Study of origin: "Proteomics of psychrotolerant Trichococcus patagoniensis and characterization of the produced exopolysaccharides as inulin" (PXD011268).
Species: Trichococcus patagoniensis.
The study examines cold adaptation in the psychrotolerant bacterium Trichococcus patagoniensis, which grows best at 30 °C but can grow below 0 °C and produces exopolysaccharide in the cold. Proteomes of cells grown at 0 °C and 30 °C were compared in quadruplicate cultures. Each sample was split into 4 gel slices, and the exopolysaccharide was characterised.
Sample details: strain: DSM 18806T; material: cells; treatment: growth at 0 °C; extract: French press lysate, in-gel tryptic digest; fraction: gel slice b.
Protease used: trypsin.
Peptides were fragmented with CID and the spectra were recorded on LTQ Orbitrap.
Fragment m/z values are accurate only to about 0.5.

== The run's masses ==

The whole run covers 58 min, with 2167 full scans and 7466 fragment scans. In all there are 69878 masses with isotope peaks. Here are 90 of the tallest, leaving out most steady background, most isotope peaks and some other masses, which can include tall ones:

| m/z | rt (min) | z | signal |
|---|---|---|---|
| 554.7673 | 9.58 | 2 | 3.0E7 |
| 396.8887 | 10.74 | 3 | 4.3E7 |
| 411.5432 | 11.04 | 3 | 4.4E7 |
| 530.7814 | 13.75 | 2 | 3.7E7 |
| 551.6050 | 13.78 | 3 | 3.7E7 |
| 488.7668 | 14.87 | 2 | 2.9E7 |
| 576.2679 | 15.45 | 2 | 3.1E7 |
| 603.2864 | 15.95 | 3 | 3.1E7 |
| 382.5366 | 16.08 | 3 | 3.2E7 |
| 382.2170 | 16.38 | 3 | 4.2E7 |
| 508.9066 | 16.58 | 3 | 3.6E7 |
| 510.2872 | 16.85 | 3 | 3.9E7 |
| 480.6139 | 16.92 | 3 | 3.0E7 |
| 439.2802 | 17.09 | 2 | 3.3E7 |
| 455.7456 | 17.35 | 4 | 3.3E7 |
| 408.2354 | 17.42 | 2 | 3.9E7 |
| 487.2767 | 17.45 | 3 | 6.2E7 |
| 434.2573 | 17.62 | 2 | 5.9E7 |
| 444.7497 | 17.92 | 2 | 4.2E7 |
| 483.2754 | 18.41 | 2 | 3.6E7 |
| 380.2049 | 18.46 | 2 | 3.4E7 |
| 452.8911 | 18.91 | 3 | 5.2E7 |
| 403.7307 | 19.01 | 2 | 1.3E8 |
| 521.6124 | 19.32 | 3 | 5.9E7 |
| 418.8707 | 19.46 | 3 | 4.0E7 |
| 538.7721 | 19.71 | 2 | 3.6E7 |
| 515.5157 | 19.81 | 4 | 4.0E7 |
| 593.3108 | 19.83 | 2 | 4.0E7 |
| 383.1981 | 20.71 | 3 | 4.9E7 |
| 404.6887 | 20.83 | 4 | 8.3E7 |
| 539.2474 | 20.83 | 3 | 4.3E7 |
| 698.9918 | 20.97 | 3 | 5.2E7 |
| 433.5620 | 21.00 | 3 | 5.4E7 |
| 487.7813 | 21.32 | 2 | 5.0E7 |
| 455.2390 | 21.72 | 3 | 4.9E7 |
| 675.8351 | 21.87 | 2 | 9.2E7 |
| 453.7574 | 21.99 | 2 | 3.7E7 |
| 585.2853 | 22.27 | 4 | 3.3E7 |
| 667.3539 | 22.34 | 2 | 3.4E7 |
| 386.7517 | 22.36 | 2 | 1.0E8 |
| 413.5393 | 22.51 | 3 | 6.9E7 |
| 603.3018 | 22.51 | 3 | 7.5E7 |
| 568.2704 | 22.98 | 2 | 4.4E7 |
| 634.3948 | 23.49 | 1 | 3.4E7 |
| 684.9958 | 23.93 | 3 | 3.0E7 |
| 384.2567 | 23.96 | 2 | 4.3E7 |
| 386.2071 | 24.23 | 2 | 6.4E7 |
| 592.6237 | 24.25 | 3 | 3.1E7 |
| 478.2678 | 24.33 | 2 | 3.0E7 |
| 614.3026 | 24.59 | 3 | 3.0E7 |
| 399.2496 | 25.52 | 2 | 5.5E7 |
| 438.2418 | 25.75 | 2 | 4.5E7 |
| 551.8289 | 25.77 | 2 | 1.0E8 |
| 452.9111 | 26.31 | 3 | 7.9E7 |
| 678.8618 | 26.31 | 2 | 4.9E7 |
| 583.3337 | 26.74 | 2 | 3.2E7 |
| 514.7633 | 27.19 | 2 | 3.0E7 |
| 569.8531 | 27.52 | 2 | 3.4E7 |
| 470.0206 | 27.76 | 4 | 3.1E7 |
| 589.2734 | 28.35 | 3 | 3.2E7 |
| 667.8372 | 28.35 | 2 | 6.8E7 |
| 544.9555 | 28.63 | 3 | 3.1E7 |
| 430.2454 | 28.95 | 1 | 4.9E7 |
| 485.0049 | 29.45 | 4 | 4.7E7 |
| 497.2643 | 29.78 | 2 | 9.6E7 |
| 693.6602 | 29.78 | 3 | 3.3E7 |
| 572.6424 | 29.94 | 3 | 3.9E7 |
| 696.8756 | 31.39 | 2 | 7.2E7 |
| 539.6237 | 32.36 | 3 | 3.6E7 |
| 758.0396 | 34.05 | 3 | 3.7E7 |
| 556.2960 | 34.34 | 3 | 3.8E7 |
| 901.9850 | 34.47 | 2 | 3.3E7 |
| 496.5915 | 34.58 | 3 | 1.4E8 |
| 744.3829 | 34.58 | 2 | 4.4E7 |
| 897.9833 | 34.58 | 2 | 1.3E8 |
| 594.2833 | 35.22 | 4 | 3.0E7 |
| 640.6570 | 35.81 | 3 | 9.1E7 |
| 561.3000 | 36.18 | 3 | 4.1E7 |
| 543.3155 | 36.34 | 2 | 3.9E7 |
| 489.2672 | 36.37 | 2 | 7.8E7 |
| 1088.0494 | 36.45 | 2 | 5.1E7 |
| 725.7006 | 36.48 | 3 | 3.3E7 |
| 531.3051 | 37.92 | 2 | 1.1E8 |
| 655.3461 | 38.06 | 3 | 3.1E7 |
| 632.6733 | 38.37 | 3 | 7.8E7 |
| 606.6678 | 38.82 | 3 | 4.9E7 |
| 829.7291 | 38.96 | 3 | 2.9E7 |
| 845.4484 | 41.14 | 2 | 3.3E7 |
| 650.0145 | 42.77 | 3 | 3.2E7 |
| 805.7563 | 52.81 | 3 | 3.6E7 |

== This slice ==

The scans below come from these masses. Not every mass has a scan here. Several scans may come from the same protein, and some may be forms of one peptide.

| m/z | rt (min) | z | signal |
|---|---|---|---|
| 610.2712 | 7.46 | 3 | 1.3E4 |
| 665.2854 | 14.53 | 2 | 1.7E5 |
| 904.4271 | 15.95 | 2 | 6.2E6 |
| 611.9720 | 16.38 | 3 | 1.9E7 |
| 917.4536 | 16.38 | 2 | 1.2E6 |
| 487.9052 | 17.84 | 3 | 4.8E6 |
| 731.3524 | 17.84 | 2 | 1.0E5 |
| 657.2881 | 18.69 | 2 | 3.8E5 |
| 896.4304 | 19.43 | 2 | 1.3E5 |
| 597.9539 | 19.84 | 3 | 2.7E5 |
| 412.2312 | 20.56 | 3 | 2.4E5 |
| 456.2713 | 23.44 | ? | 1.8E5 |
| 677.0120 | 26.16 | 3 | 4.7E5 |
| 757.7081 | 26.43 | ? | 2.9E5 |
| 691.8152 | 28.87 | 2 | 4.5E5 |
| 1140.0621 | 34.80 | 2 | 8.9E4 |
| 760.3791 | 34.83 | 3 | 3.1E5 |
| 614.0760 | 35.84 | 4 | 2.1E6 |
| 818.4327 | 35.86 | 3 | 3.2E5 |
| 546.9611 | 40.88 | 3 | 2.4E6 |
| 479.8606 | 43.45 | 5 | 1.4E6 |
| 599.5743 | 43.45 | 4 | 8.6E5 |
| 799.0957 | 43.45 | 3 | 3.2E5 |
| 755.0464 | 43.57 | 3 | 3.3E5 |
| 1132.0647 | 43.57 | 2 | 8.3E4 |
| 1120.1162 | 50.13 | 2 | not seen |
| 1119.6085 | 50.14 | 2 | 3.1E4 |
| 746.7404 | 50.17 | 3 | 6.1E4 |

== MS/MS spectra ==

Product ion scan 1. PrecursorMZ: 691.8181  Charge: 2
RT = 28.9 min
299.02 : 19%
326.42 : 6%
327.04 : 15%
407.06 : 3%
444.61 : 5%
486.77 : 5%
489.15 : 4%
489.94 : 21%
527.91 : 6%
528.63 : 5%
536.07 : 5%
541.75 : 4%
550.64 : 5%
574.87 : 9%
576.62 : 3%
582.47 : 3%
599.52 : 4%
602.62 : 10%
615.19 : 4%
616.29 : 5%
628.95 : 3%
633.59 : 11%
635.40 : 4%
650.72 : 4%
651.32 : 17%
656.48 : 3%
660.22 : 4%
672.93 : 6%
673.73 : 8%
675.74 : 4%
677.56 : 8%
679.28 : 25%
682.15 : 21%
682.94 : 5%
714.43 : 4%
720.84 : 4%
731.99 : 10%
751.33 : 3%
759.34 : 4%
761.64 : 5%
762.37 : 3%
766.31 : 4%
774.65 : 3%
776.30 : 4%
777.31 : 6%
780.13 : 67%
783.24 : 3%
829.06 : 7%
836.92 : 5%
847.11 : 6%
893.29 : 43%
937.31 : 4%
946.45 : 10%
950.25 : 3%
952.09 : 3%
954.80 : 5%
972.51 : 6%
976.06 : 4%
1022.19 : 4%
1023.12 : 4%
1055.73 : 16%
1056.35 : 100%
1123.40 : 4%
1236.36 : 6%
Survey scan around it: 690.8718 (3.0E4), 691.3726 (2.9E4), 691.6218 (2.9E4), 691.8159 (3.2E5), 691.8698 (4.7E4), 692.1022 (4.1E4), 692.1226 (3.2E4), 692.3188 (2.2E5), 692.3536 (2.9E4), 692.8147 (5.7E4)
Leading candidate: YYYIEDEM[+15.9949]LK [secure, 99%]
From: 6-phospho-beta-glucosidase (C8U37_12033, A0A2T5ID90)
Peak annotations: a2 at 299.02, b2 at 327.04, y3 at 407.06, b3 at 489.94, y4 at 536.07, y5 at 651.32, b5 at 731.99, y6 at 780.13, b6-H2O at 829.06, b6 at 847.11, y7 at 893.29, y8 at 1056.35, b8 at 1123.40, b9 at 1236.36

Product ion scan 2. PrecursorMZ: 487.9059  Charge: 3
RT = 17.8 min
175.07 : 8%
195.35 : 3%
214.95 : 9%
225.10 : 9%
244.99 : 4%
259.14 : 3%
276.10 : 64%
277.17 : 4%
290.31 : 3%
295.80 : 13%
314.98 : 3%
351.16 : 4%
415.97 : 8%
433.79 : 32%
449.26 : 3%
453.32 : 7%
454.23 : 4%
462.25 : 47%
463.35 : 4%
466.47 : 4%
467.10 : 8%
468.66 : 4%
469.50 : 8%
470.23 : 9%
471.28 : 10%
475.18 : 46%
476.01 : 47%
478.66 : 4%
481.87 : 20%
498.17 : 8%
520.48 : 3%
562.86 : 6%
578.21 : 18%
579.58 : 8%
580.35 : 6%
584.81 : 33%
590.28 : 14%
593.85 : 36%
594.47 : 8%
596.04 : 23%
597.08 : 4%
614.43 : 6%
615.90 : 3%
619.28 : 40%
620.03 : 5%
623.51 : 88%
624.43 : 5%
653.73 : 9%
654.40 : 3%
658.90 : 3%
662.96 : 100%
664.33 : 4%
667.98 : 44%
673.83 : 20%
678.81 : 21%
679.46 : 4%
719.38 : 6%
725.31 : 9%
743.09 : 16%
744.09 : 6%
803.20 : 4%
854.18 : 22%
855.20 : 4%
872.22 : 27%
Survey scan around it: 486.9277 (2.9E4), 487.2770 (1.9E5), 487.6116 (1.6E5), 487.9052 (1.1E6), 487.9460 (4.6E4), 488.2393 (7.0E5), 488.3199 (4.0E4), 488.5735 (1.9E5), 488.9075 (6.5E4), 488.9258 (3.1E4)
Leading candidate: HSIEEFEKGETR [secure, 99%]
From: 6-phospho-beta-glucosidase (C8U37_12033, A0A2T5ID90)
Peak annotations: y1 at 175.07, b2 at 225.10, y2 at 276.10, y5 2+ at 295.80, y7 2+ at 433.79, b4-H2O at 449.26, y4 at 462.25, y4 isotope at 463.35, b4 at 467.10, parent-H2O 3+ at 481.87, y8 2+ at 498.17, y9 2+ at 562.86, b5-H2O at 578.21, b10-H2O 2+ at 584.81, y5 at 590.28, b10 2+ at 593.85, b5 at 596.04, b5 isotope at 597.08, y10 2+ at 619.28, y11-H2O 2+ at 653.73, y11 2+ at 662.96, y6 at 719.38, b6-H2O at 725.31, b6 at 743.09, b6 isotope at 744.09, b7 at 872.22

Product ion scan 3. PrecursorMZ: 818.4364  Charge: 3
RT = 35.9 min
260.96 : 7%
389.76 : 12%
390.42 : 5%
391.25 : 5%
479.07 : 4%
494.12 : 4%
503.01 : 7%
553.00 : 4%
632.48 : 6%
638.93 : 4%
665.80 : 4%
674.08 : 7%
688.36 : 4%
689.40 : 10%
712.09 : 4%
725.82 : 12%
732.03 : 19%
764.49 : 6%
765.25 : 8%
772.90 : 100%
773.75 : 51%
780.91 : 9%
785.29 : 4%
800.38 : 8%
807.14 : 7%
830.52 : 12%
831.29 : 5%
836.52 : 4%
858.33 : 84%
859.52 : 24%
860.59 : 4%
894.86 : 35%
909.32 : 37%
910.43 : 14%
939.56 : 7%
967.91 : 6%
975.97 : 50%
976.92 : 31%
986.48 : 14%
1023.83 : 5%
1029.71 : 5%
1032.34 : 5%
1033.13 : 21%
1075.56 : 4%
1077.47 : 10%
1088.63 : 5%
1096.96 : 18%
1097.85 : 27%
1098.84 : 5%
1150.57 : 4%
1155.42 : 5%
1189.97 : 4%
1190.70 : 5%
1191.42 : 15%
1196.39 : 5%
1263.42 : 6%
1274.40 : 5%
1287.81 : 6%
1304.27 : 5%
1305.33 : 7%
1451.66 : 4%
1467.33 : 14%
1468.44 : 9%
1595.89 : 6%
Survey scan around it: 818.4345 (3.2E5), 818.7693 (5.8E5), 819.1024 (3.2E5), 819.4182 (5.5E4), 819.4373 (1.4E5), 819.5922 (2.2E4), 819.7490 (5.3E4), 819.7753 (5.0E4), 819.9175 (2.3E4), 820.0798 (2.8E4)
Leading candidate: LFELYKDPALNYKPEELSQR [secure, 99%]
From: 6-phospho-beta-glucosidase (C8U37_12033, A0A2T5ID90)
Peak annotations: b2 at 260.96, y18 3+ at 732.03, y13 2+ at 772.90, y19 3+ at 780.91, y14 2+ at 830.52, y7 at 858.33, y7 isotope at 859.52, y15 2+ at 894.86, b7 at 909.32, b7 isotope at 910.43, y16 2+ or b16 2+ at 975.97, y8 at 986.48, b9 at 1077.47, y18 2+ at 1096.96, b10 at 1190.70, y10 at 1263.42, b13 at 1595.89

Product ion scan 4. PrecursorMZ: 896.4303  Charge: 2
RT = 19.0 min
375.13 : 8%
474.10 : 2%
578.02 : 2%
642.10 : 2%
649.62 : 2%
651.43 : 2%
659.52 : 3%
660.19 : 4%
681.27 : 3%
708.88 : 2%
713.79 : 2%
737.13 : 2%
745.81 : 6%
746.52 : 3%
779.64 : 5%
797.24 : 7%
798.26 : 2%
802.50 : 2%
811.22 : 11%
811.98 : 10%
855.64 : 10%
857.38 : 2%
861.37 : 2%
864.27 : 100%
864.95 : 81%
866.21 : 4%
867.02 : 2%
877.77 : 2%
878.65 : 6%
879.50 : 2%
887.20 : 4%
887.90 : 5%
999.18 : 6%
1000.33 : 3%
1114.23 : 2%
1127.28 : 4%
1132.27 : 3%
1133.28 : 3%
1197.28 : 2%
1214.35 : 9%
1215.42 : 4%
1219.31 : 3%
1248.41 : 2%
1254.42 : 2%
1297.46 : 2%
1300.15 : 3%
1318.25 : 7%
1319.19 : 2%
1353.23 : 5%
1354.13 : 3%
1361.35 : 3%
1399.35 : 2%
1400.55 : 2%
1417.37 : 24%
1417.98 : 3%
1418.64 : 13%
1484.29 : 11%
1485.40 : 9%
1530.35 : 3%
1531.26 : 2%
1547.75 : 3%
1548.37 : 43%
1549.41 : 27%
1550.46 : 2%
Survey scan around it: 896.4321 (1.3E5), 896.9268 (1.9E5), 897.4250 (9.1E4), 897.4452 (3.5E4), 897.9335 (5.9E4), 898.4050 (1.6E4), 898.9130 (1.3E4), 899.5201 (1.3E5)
Leading candidate: AVMEM[+15.9949]SQTTHSVVMPK [secure, 98%]
From: Carbohydrate ABC transporter substrate-binding protein (CUT1 family) (C8U37_104100, A0A2T5INT0)
Peak annotations: y3 at 375.13, y4 at 474.10, b5 at 578.02, y6-H2O at 642.10, y6 at 660.19, y12 2+ at 681.27, y13 2+ at 745.81, y7 at 797.24, y7 isotope at 798.26, y14 2+ at 811.22, a8 at 866.21, parent-H2O 2+ at 887.20, y9 at 999.18, y9 isotope at 1000.33, b10-H2O at 1114.23, y10 at 1127.28, b10 at 1132.27, y11-NH3 at 1197.28, y11 at 1214.35, y11 isotope at 1215.42, b11 at 1219.31, b12 at 1318.25, b12 isotope at 1319.19, y12 at 1361.35, b13-H2O at 1399.35, b13-H2O isotope at 1400.55, b13 at 1417.37, b14-H2O at 1530.35, b14 at 1548.37, b14 isotope at 1549.41

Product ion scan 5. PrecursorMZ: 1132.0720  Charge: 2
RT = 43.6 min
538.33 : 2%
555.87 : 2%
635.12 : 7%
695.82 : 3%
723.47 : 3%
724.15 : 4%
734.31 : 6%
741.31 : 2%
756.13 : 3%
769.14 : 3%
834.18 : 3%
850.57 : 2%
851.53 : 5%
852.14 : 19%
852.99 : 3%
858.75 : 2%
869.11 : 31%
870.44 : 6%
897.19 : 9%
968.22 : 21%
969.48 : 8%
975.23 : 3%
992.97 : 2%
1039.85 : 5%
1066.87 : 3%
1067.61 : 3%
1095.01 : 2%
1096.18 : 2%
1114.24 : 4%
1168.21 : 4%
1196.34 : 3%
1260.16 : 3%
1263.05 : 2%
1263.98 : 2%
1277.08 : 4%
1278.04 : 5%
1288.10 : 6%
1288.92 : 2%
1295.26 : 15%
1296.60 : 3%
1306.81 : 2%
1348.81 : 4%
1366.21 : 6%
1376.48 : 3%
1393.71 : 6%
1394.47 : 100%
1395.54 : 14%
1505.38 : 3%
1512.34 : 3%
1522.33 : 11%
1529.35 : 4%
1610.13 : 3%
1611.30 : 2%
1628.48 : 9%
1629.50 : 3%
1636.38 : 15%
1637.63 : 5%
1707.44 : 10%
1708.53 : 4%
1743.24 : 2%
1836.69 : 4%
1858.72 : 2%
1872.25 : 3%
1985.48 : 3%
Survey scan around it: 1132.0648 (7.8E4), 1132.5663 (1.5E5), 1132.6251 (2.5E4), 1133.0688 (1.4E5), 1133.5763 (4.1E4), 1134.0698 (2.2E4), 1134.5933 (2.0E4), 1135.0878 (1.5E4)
Leading candidate: IAEIEANQPETVAYVDELMK [secure, 99%]
From: 6-phospho-beta-glucosidase (C8U37_12033, A0A2T5ID90)
Peak annotations: b5 at 555.87, y5 at 635.12, b7-NH3 at 724.15, y6 at 734.31, b8-NH3 at 852.14, b8-NH3 isotope at 852.99, b8 at 869.11, y7 at 897.19, y8 at 968.22, y17 2+ at 975.23, y18 2+ at 1039.85, b11 at 1196.34, b12 at 1295.26, b13 at 1366.21, y12-H2O at 1376.48, y12 at 1394.47, y12 isotope at 1395.54, y13-NH3 at 1505.38, b14-NH3 at 1512.34, y13 at 1522.33, b14 at 1529.35, b15 at 1628.48, b15 isotope at 1629.50, y14 at 1636.38, y15 at 1707.44, y15 isotope at 1708.53, y16 at 1836.69, b18 at 1985.48

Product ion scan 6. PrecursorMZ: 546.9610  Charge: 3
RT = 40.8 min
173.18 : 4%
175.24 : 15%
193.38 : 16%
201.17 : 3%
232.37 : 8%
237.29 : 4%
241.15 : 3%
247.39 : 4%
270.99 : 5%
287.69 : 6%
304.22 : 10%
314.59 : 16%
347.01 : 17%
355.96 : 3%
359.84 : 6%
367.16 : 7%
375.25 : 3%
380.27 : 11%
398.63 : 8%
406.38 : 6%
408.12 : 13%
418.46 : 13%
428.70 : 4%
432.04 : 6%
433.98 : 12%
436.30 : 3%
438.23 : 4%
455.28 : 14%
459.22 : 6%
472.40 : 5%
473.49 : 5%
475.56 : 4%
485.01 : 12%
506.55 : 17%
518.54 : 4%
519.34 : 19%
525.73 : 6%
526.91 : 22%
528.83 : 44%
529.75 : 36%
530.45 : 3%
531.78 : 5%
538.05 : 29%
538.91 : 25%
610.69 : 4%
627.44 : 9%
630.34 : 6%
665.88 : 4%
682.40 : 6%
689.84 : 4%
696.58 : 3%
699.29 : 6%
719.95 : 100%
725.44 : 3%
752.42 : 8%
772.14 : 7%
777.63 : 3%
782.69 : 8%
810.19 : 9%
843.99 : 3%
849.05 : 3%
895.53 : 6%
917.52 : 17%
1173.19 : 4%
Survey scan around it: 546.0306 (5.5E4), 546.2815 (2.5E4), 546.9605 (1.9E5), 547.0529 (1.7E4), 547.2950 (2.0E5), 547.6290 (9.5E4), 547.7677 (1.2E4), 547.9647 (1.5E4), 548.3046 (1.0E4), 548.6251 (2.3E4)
Leading candidate: no confident match

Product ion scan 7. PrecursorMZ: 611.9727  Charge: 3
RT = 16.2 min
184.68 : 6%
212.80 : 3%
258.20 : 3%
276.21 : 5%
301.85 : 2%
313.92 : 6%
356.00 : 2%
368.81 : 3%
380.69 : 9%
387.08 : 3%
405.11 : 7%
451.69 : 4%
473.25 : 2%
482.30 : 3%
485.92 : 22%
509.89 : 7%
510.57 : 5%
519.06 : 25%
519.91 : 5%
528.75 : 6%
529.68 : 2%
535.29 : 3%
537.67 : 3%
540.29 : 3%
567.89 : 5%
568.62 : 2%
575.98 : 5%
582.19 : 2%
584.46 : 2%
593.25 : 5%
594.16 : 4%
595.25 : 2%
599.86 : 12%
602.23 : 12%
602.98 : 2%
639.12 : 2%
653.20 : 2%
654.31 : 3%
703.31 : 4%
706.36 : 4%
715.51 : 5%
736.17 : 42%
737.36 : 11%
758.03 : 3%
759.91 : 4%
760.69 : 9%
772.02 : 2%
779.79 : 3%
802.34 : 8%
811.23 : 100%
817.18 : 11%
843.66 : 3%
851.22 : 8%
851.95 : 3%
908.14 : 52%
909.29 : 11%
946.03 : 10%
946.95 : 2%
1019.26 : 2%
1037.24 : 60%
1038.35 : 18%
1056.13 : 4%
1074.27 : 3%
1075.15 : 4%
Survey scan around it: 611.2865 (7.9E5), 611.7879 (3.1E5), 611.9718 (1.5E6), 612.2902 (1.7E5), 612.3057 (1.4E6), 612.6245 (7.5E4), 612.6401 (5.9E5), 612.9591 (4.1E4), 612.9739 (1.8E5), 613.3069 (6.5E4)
Leading candidate: LVTDTSKVTEPEEEKE [secure, 99%]
From: Carbohydrate ABC transporter substrate-binding protein (CUT1 family) (C8U37_104100, A0A2T5INT0)
Peak annotations: y2-H2O at 258.20, y2 at 276.21, y6 2+ at 380.69, y3 at 405.11, b9 2+ at 473.25, y12 2+ at 703.31, b13 2+ at 715.51, y13 2+ at 760.69, y14 2+ at 811.23

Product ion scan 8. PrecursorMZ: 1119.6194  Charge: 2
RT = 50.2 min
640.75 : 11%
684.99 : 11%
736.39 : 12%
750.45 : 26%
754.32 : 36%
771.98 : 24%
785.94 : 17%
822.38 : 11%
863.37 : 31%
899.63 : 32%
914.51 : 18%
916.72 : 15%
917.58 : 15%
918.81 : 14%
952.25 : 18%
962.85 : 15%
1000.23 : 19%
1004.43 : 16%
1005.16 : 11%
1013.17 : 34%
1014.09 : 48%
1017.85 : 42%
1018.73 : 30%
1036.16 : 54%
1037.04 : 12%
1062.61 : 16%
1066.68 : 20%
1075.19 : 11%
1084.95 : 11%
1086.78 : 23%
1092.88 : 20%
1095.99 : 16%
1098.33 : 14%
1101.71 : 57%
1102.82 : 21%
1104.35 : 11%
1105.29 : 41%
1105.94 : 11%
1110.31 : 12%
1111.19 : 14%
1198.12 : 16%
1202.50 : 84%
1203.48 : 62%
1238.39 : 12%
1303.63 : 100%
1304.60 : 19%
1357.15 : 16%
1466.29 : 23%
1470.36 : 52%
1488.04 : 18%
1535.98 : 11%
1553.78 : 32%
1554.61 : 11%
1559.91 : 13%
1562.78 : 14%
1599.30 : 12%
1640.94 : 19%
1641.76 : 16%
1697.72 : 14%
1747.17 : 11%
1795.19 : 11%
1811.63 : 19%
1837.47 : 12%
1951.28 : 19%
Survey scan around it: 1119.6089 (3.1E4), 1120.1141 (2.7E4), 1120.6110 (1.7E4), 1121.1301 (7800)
Leading candidate: IVTIGGGSSYTPELIEGYILR [secure, 99%]
From: 6-phospho-beta-glucosidase (C8U37_12033, A0A2T5ID90)
Peak annotations: y6 at 750.45, b9-H2O at 754.32, y7 at 863.37, y18 2+ at 962.85, y19 2+ at 1013.17, y9 at 1105.29, parent-H2O 2+ at 1110.31, y10 at 1202.50, y10 isotope at 1203.48, y11 at 1303.63, y11 isotope at 1304.60, y13 at 1553.78, y13 isotope at 1554.61, y14 at 1640.94, y14 isotope at 1641.76, y15 at 1697.72, y17 at 1811.63

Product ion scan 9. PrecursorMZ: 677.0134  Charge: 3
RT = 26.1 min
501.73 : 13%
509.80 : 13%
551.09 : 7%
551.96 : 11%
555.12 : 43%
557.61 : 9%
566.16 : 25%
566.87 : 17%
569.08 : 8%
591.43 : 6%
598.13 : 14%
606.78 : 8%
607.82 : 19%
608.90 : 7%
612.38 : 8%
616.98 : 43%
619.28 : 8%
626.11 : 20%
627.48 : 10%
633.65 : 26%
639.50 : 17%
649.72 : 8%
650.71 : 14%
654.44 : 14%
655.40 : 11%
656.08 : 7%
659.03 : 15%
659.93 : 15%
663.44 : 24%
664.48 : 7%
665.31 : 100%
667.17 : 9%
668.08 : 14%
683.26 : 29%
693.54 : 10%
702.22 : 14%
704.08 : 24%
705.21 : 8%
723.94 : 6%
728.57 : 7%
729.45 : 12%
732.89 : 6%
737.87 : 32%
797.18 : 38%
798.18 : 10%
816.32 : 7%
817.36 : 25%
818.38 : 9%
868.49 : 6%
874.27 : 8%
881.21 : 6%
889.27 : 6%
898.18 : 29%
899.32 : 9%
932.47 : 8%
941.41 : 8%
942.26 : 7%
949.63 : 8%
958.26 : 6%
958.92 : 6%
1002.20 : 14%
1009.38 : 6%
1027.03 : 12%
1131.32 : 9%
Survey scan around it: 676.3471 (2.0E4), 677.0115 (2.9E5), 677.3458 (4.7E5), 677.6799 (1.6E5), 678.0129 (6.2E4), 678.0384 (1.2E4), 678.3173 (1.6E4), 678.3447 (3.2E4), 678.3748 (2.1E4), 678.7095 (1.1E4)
Leading candidate: IPLSHGVLGQETNGAGGM[+15.9949]FK [secure, 99%]
From: 6-phospho-beta-glucosidase (C8U37_12033, A0A2T5ID90)
Peak annotations: b10 2+ at 501.73, y5 at 555.12, b11 2+ at 566.16, y12 2+ at 606.78, b12-H2O 2+ at 607.82, b12 2+ at 616.98, y6 at 626.11, y13 2+ at 663.44, y7 at 683.26, b14 2+ at 702.22, b15 2+ at 737.87, y8 at 797.18, y8 isotope at 798.18, b8 at 817.36, b8 isotope at 818.38, b18 2+ at 868.49, b9 at 874.27, y9-NH3 at 881.21, y9 at 898.18, y9 isotope at 899.32, y19 2+ at 958.26

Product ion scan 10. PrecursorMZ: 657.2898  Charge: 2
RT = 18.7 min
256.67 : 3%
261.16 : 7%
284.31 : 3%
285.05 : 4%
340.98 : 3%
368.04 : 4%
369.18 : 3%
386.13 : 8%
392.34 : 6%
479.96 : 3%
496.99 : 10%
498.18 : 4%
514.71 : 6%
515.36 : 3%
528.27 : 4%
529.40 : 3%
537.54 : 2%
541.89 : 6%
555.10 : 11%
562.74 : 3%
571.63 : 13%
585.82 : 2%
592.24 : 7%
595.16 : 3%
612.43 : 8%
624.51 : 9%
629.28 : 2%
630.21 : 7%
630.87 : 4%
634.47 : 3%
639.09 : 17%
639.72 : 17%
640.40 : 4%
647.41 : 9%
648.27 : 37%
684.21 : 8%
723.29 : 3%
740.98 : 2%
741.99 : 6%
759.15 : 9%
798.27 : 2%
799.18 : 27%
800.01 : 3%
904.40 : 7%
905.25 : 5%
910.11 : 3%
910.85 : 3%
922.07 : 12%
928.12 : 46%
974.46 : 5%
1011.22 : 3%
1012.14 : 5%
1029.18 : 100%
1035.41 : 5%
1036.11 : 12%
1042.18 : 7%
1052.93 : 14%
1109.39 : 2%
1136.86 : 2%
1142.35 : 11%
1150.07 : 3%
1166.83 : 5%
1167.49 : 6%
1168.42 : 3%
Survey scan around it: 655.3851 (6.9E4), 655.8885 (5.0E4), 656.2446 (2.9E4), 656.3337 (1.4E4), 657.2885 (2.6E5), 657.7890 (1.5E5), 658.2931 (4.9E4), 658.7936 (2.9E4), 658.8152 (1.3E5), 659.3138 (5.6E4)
Leading candidate: GNITEDEYMNK [secure, 99%]
From: Carbohydrate ABC transporter substrate-binding protein (CUT1 family) (C8U37_104100, A0A2T5INT0)
Peak annotations: y2 at 261.16, b3 at 285.05, b4-H2O at 368.04, b4 at 386.13, b5-H2O at 496.99, y4 at 555.10, y9 2+ at 571.63, b6 at 630.21, parent-H2O 2+ at 648.27, y5 at 684.21, b7 at 759.15, y6 at 799.18, y6 isotope at 800.01, y7-H2O at 910.11, b8 at 922.07, y7 at 928.12, y8-H2O at 1011.22, y8 at 1029.18, b9-NH3 at 1036.11, y9 at 1142.35, b10 at 1167.49, b10 isotope at 1168.42

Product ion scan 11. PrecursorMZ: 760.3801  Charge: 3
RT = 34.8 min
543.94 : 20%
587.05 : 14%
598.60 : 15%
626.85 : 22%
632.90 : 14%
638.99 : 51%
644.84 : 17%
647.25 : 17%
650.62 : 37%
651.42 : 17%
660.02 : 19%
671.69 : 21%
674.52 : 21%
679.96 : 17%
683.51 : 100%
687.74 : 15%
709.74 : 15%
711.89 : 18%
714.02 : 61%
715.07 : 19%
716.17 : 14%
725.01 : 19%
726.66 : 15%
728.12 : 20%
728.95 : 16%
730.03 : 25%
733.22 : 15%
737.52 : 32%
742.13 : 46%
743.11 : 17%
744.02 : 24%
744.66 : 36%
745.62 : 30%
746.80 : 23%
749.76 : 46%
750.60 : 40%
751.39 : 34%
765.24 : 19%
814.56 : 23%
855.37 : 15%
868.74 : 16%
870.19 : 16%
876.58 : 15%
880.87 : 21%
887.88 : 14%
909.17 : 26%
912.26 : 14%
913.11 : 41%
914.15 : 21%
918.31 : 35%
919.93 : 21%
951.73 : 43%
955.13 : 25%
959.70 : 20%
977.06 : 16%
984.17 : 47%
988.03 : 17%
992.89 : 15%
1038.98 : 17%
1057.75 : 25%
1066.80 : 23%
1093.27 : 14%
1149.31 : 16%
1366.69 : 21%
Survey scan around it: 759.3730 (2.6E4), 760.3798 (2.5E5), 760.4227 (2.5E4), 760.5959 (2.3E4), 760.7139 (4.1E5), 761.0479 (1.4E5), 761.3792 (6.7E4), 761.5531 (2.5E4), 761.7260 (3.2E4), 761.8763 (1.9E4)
Leading candidate: IAEIEANQPETVAYVDELM[+15.9949]K [probable, 90%]
From: 6-phospho-beta-glucosidase (C8U37_12033, A0A2T5ID90)
Peak annotations: b11 2+ at 598.60, b12-H2O 2+ at 638.99, b13 2+ at 683.51, b14 2+ at 765.24, b15 2+ at 814.56, y7 at 913.11, y7 isotope at 914.15, y8 at 984.17, b19 2+ at 1066.80

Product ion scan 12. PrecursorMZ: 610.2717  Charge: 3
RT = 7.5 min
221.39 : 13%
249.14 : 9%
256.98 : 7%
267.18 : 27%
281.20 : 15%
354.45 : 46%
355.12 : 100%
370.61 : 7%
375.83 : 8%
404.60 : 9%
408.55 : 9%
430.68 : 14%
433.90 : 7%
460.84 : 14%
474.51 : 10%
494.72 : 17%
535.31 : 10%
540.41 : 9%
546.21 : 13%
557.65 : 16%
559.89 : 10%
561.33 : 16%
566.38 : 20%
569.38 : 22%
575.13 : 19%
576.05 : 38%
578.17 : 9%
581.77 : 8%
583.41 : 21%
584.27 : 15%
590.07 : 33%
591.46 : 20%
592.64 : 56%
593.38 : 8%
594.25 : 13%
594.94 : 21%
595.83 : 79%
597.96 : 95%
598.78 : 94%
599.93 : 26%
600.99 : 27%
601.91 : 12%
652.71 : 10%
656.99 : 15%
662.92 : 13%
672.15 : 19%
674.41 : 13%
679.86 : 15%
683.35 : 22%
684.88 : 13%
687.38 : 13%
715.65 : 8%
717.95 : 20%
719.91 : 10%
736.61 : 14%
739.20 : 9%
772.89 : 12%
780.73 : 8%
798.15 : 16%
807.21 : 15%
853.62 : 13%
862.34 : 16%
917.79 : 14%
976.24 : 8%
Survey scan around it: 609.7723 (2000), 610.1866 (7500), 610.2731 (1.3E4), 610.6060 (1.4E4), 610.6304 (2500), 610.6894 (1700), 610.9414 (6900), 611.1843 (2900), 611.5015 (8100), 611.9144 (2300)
Leading candidate: no confident match

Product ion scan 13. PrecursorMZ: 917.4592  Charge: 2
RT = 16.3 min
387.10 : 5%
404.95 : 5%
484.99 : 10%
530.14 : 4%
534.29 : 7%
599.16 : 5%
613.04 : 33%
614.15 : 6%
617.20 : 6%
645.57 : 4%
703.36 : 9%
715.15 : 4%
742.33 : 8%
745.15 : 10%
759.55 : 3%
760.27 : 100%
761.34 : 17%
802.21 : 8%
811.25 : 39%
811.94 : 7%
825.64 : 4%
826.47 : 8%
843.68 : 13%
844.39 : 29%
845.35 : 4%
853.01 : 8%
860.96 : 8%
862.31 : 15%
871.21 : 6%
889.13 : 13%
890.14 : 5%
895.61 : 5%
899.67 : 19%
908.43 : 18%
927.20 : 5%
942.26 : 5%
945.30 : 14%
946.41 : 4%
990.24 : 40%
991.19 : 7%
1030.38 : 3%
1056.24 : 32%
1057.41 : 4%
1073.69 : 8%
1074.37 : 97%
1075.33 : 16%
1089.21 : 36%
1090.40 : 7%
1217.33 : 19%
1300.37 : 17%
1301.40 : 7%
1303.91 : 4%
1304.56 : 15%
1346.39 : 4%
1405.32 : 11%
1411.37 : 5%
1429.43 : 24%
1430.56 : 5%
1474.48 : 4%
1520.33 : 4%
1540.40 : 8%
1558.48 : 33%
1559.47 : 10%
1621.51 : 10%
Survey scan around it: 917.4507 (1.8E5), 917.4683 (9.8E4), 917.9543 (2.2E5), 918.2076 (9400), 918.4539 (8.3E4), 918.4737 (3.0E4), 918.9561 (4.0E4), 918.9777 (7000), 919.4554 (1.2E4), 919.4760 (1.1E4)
The same neutral mass as scan 7, in a different charge state and at about the same time. Recurring here: scan 7's b13 2+, y3, y12 2+ and y14 2+.
Leading candidate: LVTDTSKVTEPEEEKE [secure, 99%]
From: Carbohydrate ABC transporter substrate-binding protein (CUT1 family) (C8U37_104100, A0A2T5INT0)
Peak annotations: y3-H2O at 387.10, y3 at 404.95, b5 at 530.14, b6-H2O at 599.16, b6 at 617.20, y12 2+ at 703.36, b13 2+ at 715.15, b7 at 745.15, y6 at 760.27, y6 isotope at 761.34, y14-H2O 2+ at 802.21, y14 2+ at 811.25, b15 2+ at 843.68, b8 at 844.39, b8 isotope at 845.35, y7-H2O at 871.21, y7 at 889.13, y7 isotope at 890.14, parent-H2O 2+ at 908.43, b9-H2O at 927.20, b9 at 945.30, b9 isotope at 946.41, y8 at 990.24, y8 isotope at 991.19, b10-H2O at 1056.24, b10 at 1074.37, b10 isotope at 1075.33, y9 at 1089.21, y9 isotope at 1090.40, y10 at 1217.33, b12 at 1300.37, b12 isotope at 1301.40, y11 at 1304.56, y12 at 1405.32, b13-H2O at 1411.37, b13 at 1429.43, b13 isotope at 1430.56, y13 at 1520.33, b14 at 1558.48, b14 isotope at 1559.47, y14 at 1621.51

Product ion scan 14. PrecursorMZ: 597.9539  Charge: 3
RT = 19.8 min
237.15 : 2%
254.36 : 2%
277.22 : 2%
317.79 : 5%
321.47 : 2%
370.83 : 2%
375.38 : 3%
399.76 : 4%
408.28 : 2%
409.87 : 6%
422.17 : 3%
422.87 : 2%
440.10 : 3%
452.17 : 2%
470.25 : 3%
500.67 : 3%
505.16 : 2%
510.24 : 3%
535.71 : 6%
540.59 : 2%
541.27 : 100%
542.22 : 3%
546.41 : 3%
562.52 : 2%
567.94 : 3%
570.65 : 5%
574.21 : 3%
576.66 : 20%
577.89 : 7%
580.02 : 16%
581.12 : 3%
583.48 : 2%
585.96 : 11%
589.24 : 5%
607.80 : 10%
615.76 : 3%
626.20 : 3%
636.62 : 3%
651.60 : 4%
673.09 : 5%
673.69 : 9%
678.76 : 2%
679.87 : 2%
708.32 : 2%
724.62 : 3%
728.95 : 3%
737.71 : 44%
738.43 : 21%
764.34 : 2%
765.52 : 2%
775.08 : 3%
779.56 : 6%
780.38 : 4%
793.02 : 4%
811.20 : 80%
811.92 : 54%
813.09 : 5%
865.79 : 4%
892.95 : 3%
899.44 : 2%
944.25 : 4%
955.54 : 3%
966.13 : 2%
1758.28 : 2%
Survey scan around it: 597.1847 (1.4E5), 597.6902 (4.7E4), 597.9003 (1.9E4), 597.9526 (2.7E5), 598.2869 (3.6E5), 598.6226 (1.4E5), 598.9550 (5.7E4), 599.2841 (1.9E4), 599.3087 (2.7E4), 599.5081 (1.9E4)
Leading candidate: AVM[+15.9949]EMSQTTHSVVMPK [secure, 98%]
From: Carbohydrate ABC transporter substrate-binding protein (CUT1 family) (C8U37_104100, A0A2T5INT0)
Peak annotations: b3 at 317.79, y14 3+ at 541.27, y15 3+ at 574.21, y11 2+ at 607.80, y12 2+ at 673.69, y13 2+ at 737.71, b7 at 793.02, y14 2+ at 811.20

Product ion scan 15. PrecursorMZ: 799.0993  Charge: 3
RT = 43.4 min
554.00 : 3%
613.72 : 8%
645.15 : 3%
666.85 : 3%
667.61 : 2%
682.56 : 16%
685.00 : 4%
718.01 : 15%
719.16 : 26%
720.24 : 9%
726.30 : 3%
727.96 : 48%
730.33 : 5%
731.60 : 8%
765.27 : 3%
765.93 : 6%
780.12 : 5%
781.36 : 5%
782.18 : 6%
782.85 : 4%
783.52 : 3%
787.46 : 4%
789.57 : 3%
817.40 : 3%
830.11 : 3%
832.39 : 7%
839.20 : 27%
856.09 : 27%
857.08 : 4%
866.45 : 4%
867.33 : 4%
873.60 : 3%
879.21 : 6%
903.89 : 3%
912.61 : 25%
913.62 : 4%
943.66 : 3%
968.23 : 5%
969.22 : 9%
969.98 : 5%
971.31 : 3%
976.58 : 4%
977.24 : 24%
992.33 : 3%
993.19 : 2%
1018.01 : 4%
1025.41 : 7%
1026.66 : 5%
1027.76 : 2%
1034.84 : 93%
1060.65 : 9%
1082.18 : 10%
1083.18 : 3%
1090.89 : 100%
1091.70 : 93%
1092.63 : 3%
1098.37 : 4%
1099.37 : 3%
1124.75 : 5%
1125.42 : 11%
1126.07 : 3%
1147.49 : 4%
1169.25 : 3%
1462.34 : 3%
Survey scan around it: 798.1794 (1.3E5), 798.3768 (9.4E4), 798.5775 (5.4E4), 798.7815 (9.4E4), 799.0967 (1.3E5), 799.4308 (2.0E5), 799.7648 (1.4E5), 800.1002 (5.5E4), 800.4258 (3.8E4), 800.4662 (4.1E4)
Leading candidate: TLLDELLYAHKEHLPQFAEK [secure, 99%]
From: 6-phospho-beta-glucosidase (C8U37_12033, A0A2T5ID90)
Peak annotations: y10 2+ at 613.72, y11 2+ at 682.56, y12 2+ at 718.01, y6 at 719.16, y6 isotope at 720.24, y18 3+ at 727.96, y7 at 832.39, b14 2+ at 839.20, y14 2+ at 856.09, y15 2+ at 912.61, y8 at 969.22, y16 2+ at 977.24, y17 2+ at 1034.84, b18 2+ at 1060.65, y18-H2O 2+ at 1082.18, y18 2+ at 1090.89, y9 at 1098.37, y9 isotope at 1099.37, b19 2+ at 1125.42, y19 2+ at 1147.49

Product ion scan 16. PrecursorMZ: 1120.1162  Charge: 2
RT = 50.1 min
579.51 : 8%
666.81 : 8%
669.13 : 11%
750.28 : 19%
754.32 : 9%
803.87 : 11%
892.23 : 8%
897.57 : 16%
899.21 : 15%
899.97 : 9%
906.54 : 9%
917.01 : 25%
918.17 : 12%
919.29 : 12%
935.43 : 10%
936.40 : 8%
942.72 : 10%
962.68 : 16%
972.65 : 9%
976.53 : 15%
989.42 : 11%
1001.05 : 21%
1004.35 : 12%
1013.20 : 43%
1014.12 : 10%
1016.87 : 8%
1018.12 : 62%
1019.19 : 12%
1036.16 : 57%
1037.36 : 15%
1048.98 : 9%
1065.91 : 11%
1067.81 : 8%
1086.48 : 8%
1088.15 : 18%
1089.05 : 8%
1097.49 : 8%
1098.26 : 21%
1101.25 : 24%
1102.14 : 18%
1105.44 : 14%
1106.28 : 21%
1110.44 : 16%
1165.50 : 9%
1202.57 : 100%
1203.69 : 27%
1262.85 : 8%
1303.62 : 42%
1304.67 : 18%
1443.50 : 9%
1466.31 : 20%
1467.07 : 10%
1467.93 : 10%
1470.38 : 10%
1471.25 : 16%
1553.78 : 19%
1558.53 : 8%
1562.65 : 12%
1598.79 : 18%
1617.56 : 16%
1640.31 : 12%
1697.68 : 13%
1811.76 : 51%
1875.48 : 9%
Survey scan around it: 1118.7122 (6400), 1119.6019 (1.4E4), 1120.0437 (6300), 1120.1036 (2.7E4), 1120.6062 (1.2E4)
Leading candidate: IVTIGGGSSYTPELIEGYILR as its M+1 isotope [secure, 99%]
From: 6-phospho-beta-glucosidase (C8U37_12033, A0A2T5ID90)
Peak annotations: y6 at 750.28, b9-H2O at 754.32, y17 2+ at 906.54, b10 at 935.43, y8 at 976.53, y19 2+ at 1013.20, b11 at 1036.16, b11 isotope at 1037.36, y9 at 1105.44, parent-H2O 2+ at 1110.44, y10 at 1202.57, y10 isotope at 1203.69, y11 at 1303.62, y11 isotope at 1304.67, y13 at 1553.78, b16 at 1617.56, y15 at 1697.68, y17 at 1811.76

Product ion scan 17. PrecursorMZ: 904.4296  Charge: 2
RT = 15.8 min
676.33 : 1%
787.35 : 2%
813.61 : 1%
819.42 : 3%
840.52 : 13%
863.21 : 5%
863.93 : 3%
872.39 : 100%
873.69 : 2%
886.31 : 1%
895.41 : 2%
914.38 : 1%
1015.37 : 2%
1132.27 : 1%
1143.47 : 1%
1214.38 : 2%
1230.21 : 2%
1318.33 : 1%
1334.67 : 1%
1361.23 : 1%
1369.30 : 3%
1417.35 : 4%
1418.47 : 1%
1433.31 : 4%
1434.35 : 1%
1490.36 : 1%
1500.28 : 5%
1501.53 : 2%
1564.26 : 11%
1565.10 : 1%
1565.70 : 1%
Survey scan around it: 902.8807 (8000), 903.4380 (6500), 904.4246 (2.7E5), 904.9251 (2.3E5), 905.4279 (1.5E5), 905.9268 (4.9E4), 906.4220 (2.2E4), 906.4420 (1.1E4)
Against scan 4, the neutral mass is about 16.00 Da heavier. The peaks in common include scan 4's b12 and b13. Moved by the same mass, divided by the ion's charge: that scan's b14 to 1564.26, y14 2+ to 819.42.
Leading candidate: AVM[+15.9949]EMSQTTHSVVM[+15.9949]PK [favoured, 70%] or AVMEM[+15.9949]SQTTHSVVM[+15.9949]PK [outside chance, 15%]
From: Carbohydrate ABC transporter substrate-binding protein (CUT1 family) (C8U37_104100, A0A2T5INT0)
Peak annotations under the best match: y14 2+ at 819.42, parent-H2O 2+ at 895.41, b12 at 1318.33, b13 at 1417.35, b13 isotope at 1418.47, b14 at 1564.26, b14 isotope at 1565.10

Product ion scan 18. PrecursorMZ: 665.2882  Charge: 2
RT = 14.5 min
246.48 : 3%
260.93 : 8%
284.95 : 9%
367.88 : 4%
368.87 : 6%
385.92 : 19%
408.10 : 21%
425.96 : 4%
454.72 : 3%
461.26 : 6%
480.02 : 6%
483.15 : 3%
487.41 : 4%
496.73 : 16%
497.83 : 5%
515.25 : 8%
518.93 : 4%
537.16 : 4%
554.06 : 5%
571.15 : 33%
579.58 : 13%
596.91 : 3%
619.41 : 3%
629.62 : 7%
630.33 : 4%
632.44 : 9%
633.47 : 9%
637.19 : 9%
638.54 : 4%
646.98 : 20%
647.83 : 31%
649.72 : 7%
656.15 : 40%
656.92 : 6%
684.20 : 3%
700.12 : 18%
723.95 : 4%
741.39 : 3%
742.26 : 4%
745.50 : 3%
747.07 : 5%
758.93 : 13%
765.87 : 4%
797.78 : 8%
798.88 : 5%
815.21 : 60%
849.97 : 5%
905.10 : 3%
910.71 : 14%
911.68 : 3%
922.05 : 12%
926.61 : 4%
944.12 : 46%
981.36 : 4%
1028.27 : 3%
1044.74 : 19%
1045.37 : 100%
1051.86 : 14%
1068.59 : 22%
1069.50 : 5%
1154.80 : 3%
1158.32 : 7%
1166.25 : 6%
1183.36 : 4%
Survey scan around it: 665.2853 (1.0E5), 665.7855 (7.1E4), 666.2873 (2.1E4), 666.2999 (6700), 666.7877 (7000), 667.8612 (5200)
Compared with scan 10, this peptide measures about 16.00 Da heavier. The peaks in common include scan 10's b3, b4, b7, b8 and y2. Moved by the same mass: that scan's b10 to 1183.36, y4 to 571.15, y5 to 700.12, y6 to 815.21, y7 to 944.12.
Leading candidate: GNITEDEYM[+15.9949]NK [secure, 99%]
From: Carbohydrate ABC transporter substrate-binding protein (CUT1 family) (C8U37_104100, A0A2T5INT0)
Peak annotations: y2 at 260.93, b3 at 284.95, b4-H2O at 367.88, b4-NH3 at 368.87, b4 at 385.92, y3 at 408.10, b5 at 515.25, y4-NH3 at 554.06, y4 at 571.15, y9 2+ at 579.58, y10 2+ at 637.19, parent-H2O 2+ at 656.15, y5 at 700.12, b7-NH3 at 742.26, b7 at 758.93, y6 at 815.21, b8-NH3 at 905.10, b8 at 922.05, y7 at 944.12, y8-NH3 at 1028.27, y8 at 1045.37, y9 at 1158.32, b10-NH3 at 1166.25, b10 at 1183.36

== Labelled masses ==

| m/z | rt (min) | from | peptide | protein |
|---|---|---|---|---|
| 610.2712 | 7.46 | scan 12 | unlabelled | - |
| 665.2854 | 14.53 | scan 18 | GNITEDEYM[+15.9949]NK | Carbohydrate ABC transporter substrate-binding protein (CUT1 family) (A0A2T5INT0) |
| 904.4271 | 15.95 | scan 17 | AVM[+15.9949]EMSQTTHSVVM[+15.9949]PK (site uncertain) | Carbohydrate ABC transporter substrate-binding protein (CUT1 family) (A0A2T5INT0) |
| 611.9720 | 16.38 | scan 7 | LVTDTSKVTEPEEEKE | Carbohydrate ABC transporter substrate-binding protein (CUT1 family) (A0A2T5INT0) |
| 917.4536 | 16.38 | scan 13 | LVTDTSKVTEPEEEKE | Carbohydrate ABC transporter substrate-binding protein (CUT1 family) (A0A2T5INT0) |
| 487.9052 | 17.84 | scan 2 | HSIEEFEKGETR | 6-phospho-beta-glucosidase (A0A2T5ID90) |
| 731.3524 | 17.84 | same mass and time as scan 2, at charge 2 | HSIEEFEKGETR | 6-phospho-beta-glucosidase (A0A2T5ID90) |
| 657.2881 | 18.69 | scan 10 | GNITEDEYMNK | Carbohydrate ABC transporter substrate-binding protein (CUT1 family) (A0A2T5INT0) |
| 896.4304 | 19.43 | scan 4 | AVMEM[+15.9949]SQTTHSVVMPK | Carbohydrate ABC transporter substrate-binding protein (CUT1 family) (A0A2T5INT0) |
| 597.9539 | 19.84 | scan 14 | AVM[+15.9949]EMSQTTHSVVMPK | Carbohydrate ABC transporter substrate-binding protein (CUT1 family) (A0A2T5INT0) |
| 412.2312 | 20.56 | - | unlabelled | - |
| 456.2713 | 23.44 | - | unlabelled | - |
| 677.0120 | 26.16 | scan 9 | IPLSHGVLGQETNGAGGM[+15.9949]FK | 6-phospho-beta-glucosidase (A0A2T5ID90) |
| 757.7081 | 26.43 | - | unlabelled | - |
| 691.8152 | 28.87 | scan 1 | YYYIEDEM[+15.9949]LK | 6-phospho-beta-glucosidase (A0A2T5ID90) |
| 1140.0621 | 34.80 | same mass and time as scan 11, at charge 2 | IAEIEANQPETVAYVDELM[+15.9949]K | 6-phospho-beta-glucosidase (A0A2T5ID90) |
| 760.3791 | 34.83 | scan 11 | IAEIEANQPETVAYVDELM[+15.9949]K | 6-phospho-beta-glucosidase (A0A2T5ID90) |
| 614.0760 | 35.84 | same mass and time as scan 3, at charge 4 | LFELYKDPALNYKPEELSQR | 6-phospho-beta-glucosidase (A0A2T5ID90) |
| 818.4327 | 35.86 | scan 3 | LFELYKDPALNYKPEELSQR | 6-phospho-beta-glucosidase (A0A2T5ID90) |
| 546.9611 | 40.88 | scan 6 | unlabelled | - |
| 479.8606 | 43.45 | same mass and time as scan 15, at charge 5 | TLLDELLYAHKEHLPQFAEK | 6-phospho-beta-glucosidase (A0A2T5ID90) |
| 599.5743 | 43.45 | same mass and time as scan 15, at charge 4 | TLLDELLYAHKEHLPQFAEK | 6-phospho-beta-glucosidase (A0A2T5ID90) |
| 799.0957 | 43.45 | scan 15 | TLLDELLYAHKEHLPQFAEK | 6-phospho-beta-glucosidase (A0A2T5ID90) |
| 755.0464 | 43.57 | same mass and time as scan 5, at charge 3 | IAEIEANQPETVAYVDELMK | 6-phospho-beta-glucosidase (A0A2T5ID90) |
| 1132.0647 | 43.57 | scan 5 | IAEIEANQPETVAYVDELMK | 6-phospho-beta-glucosidase (A0A2T5ID90) |
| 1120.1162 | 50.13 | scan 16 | IVTIGGGSSYTPELIEGYILR as its M+1 isotope | 6-phospho-beta-glucosidase (A0A2T5ID90) |
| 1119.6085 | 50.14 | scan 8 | IVTIGGGSSYTPELIEGYILR | 6-phospho-beta-glucosidase (A0A2T5ID90) |
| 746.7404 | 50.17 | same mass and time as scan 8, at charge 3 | IVTIGGGSSYTPELIEGYILR | 6-phospho-beta-glucosidase (A0A2T5ID90) |

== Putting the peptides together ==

- Scans 1, 2, 3, 5, 8, 9, 11, 15 and 16: 7 peptides of 6-phospho-beta-glucosidase (C8U37_12033, A0A2T5ID90). These scans cover residues 8-28, 103-122, 263-284, 295-314 and 424-463 of its 465 residues.
- Scans 4, 7, 10, 13, 14, 17 and 18: 3 peptides of Carbohydrate ABC transporter substrate-binding protein (CUT1 family) (C8U37_104100, A0A2T5INT0). These scans cover residues 359-374, 395-405 and 409-424 of its 424 residues.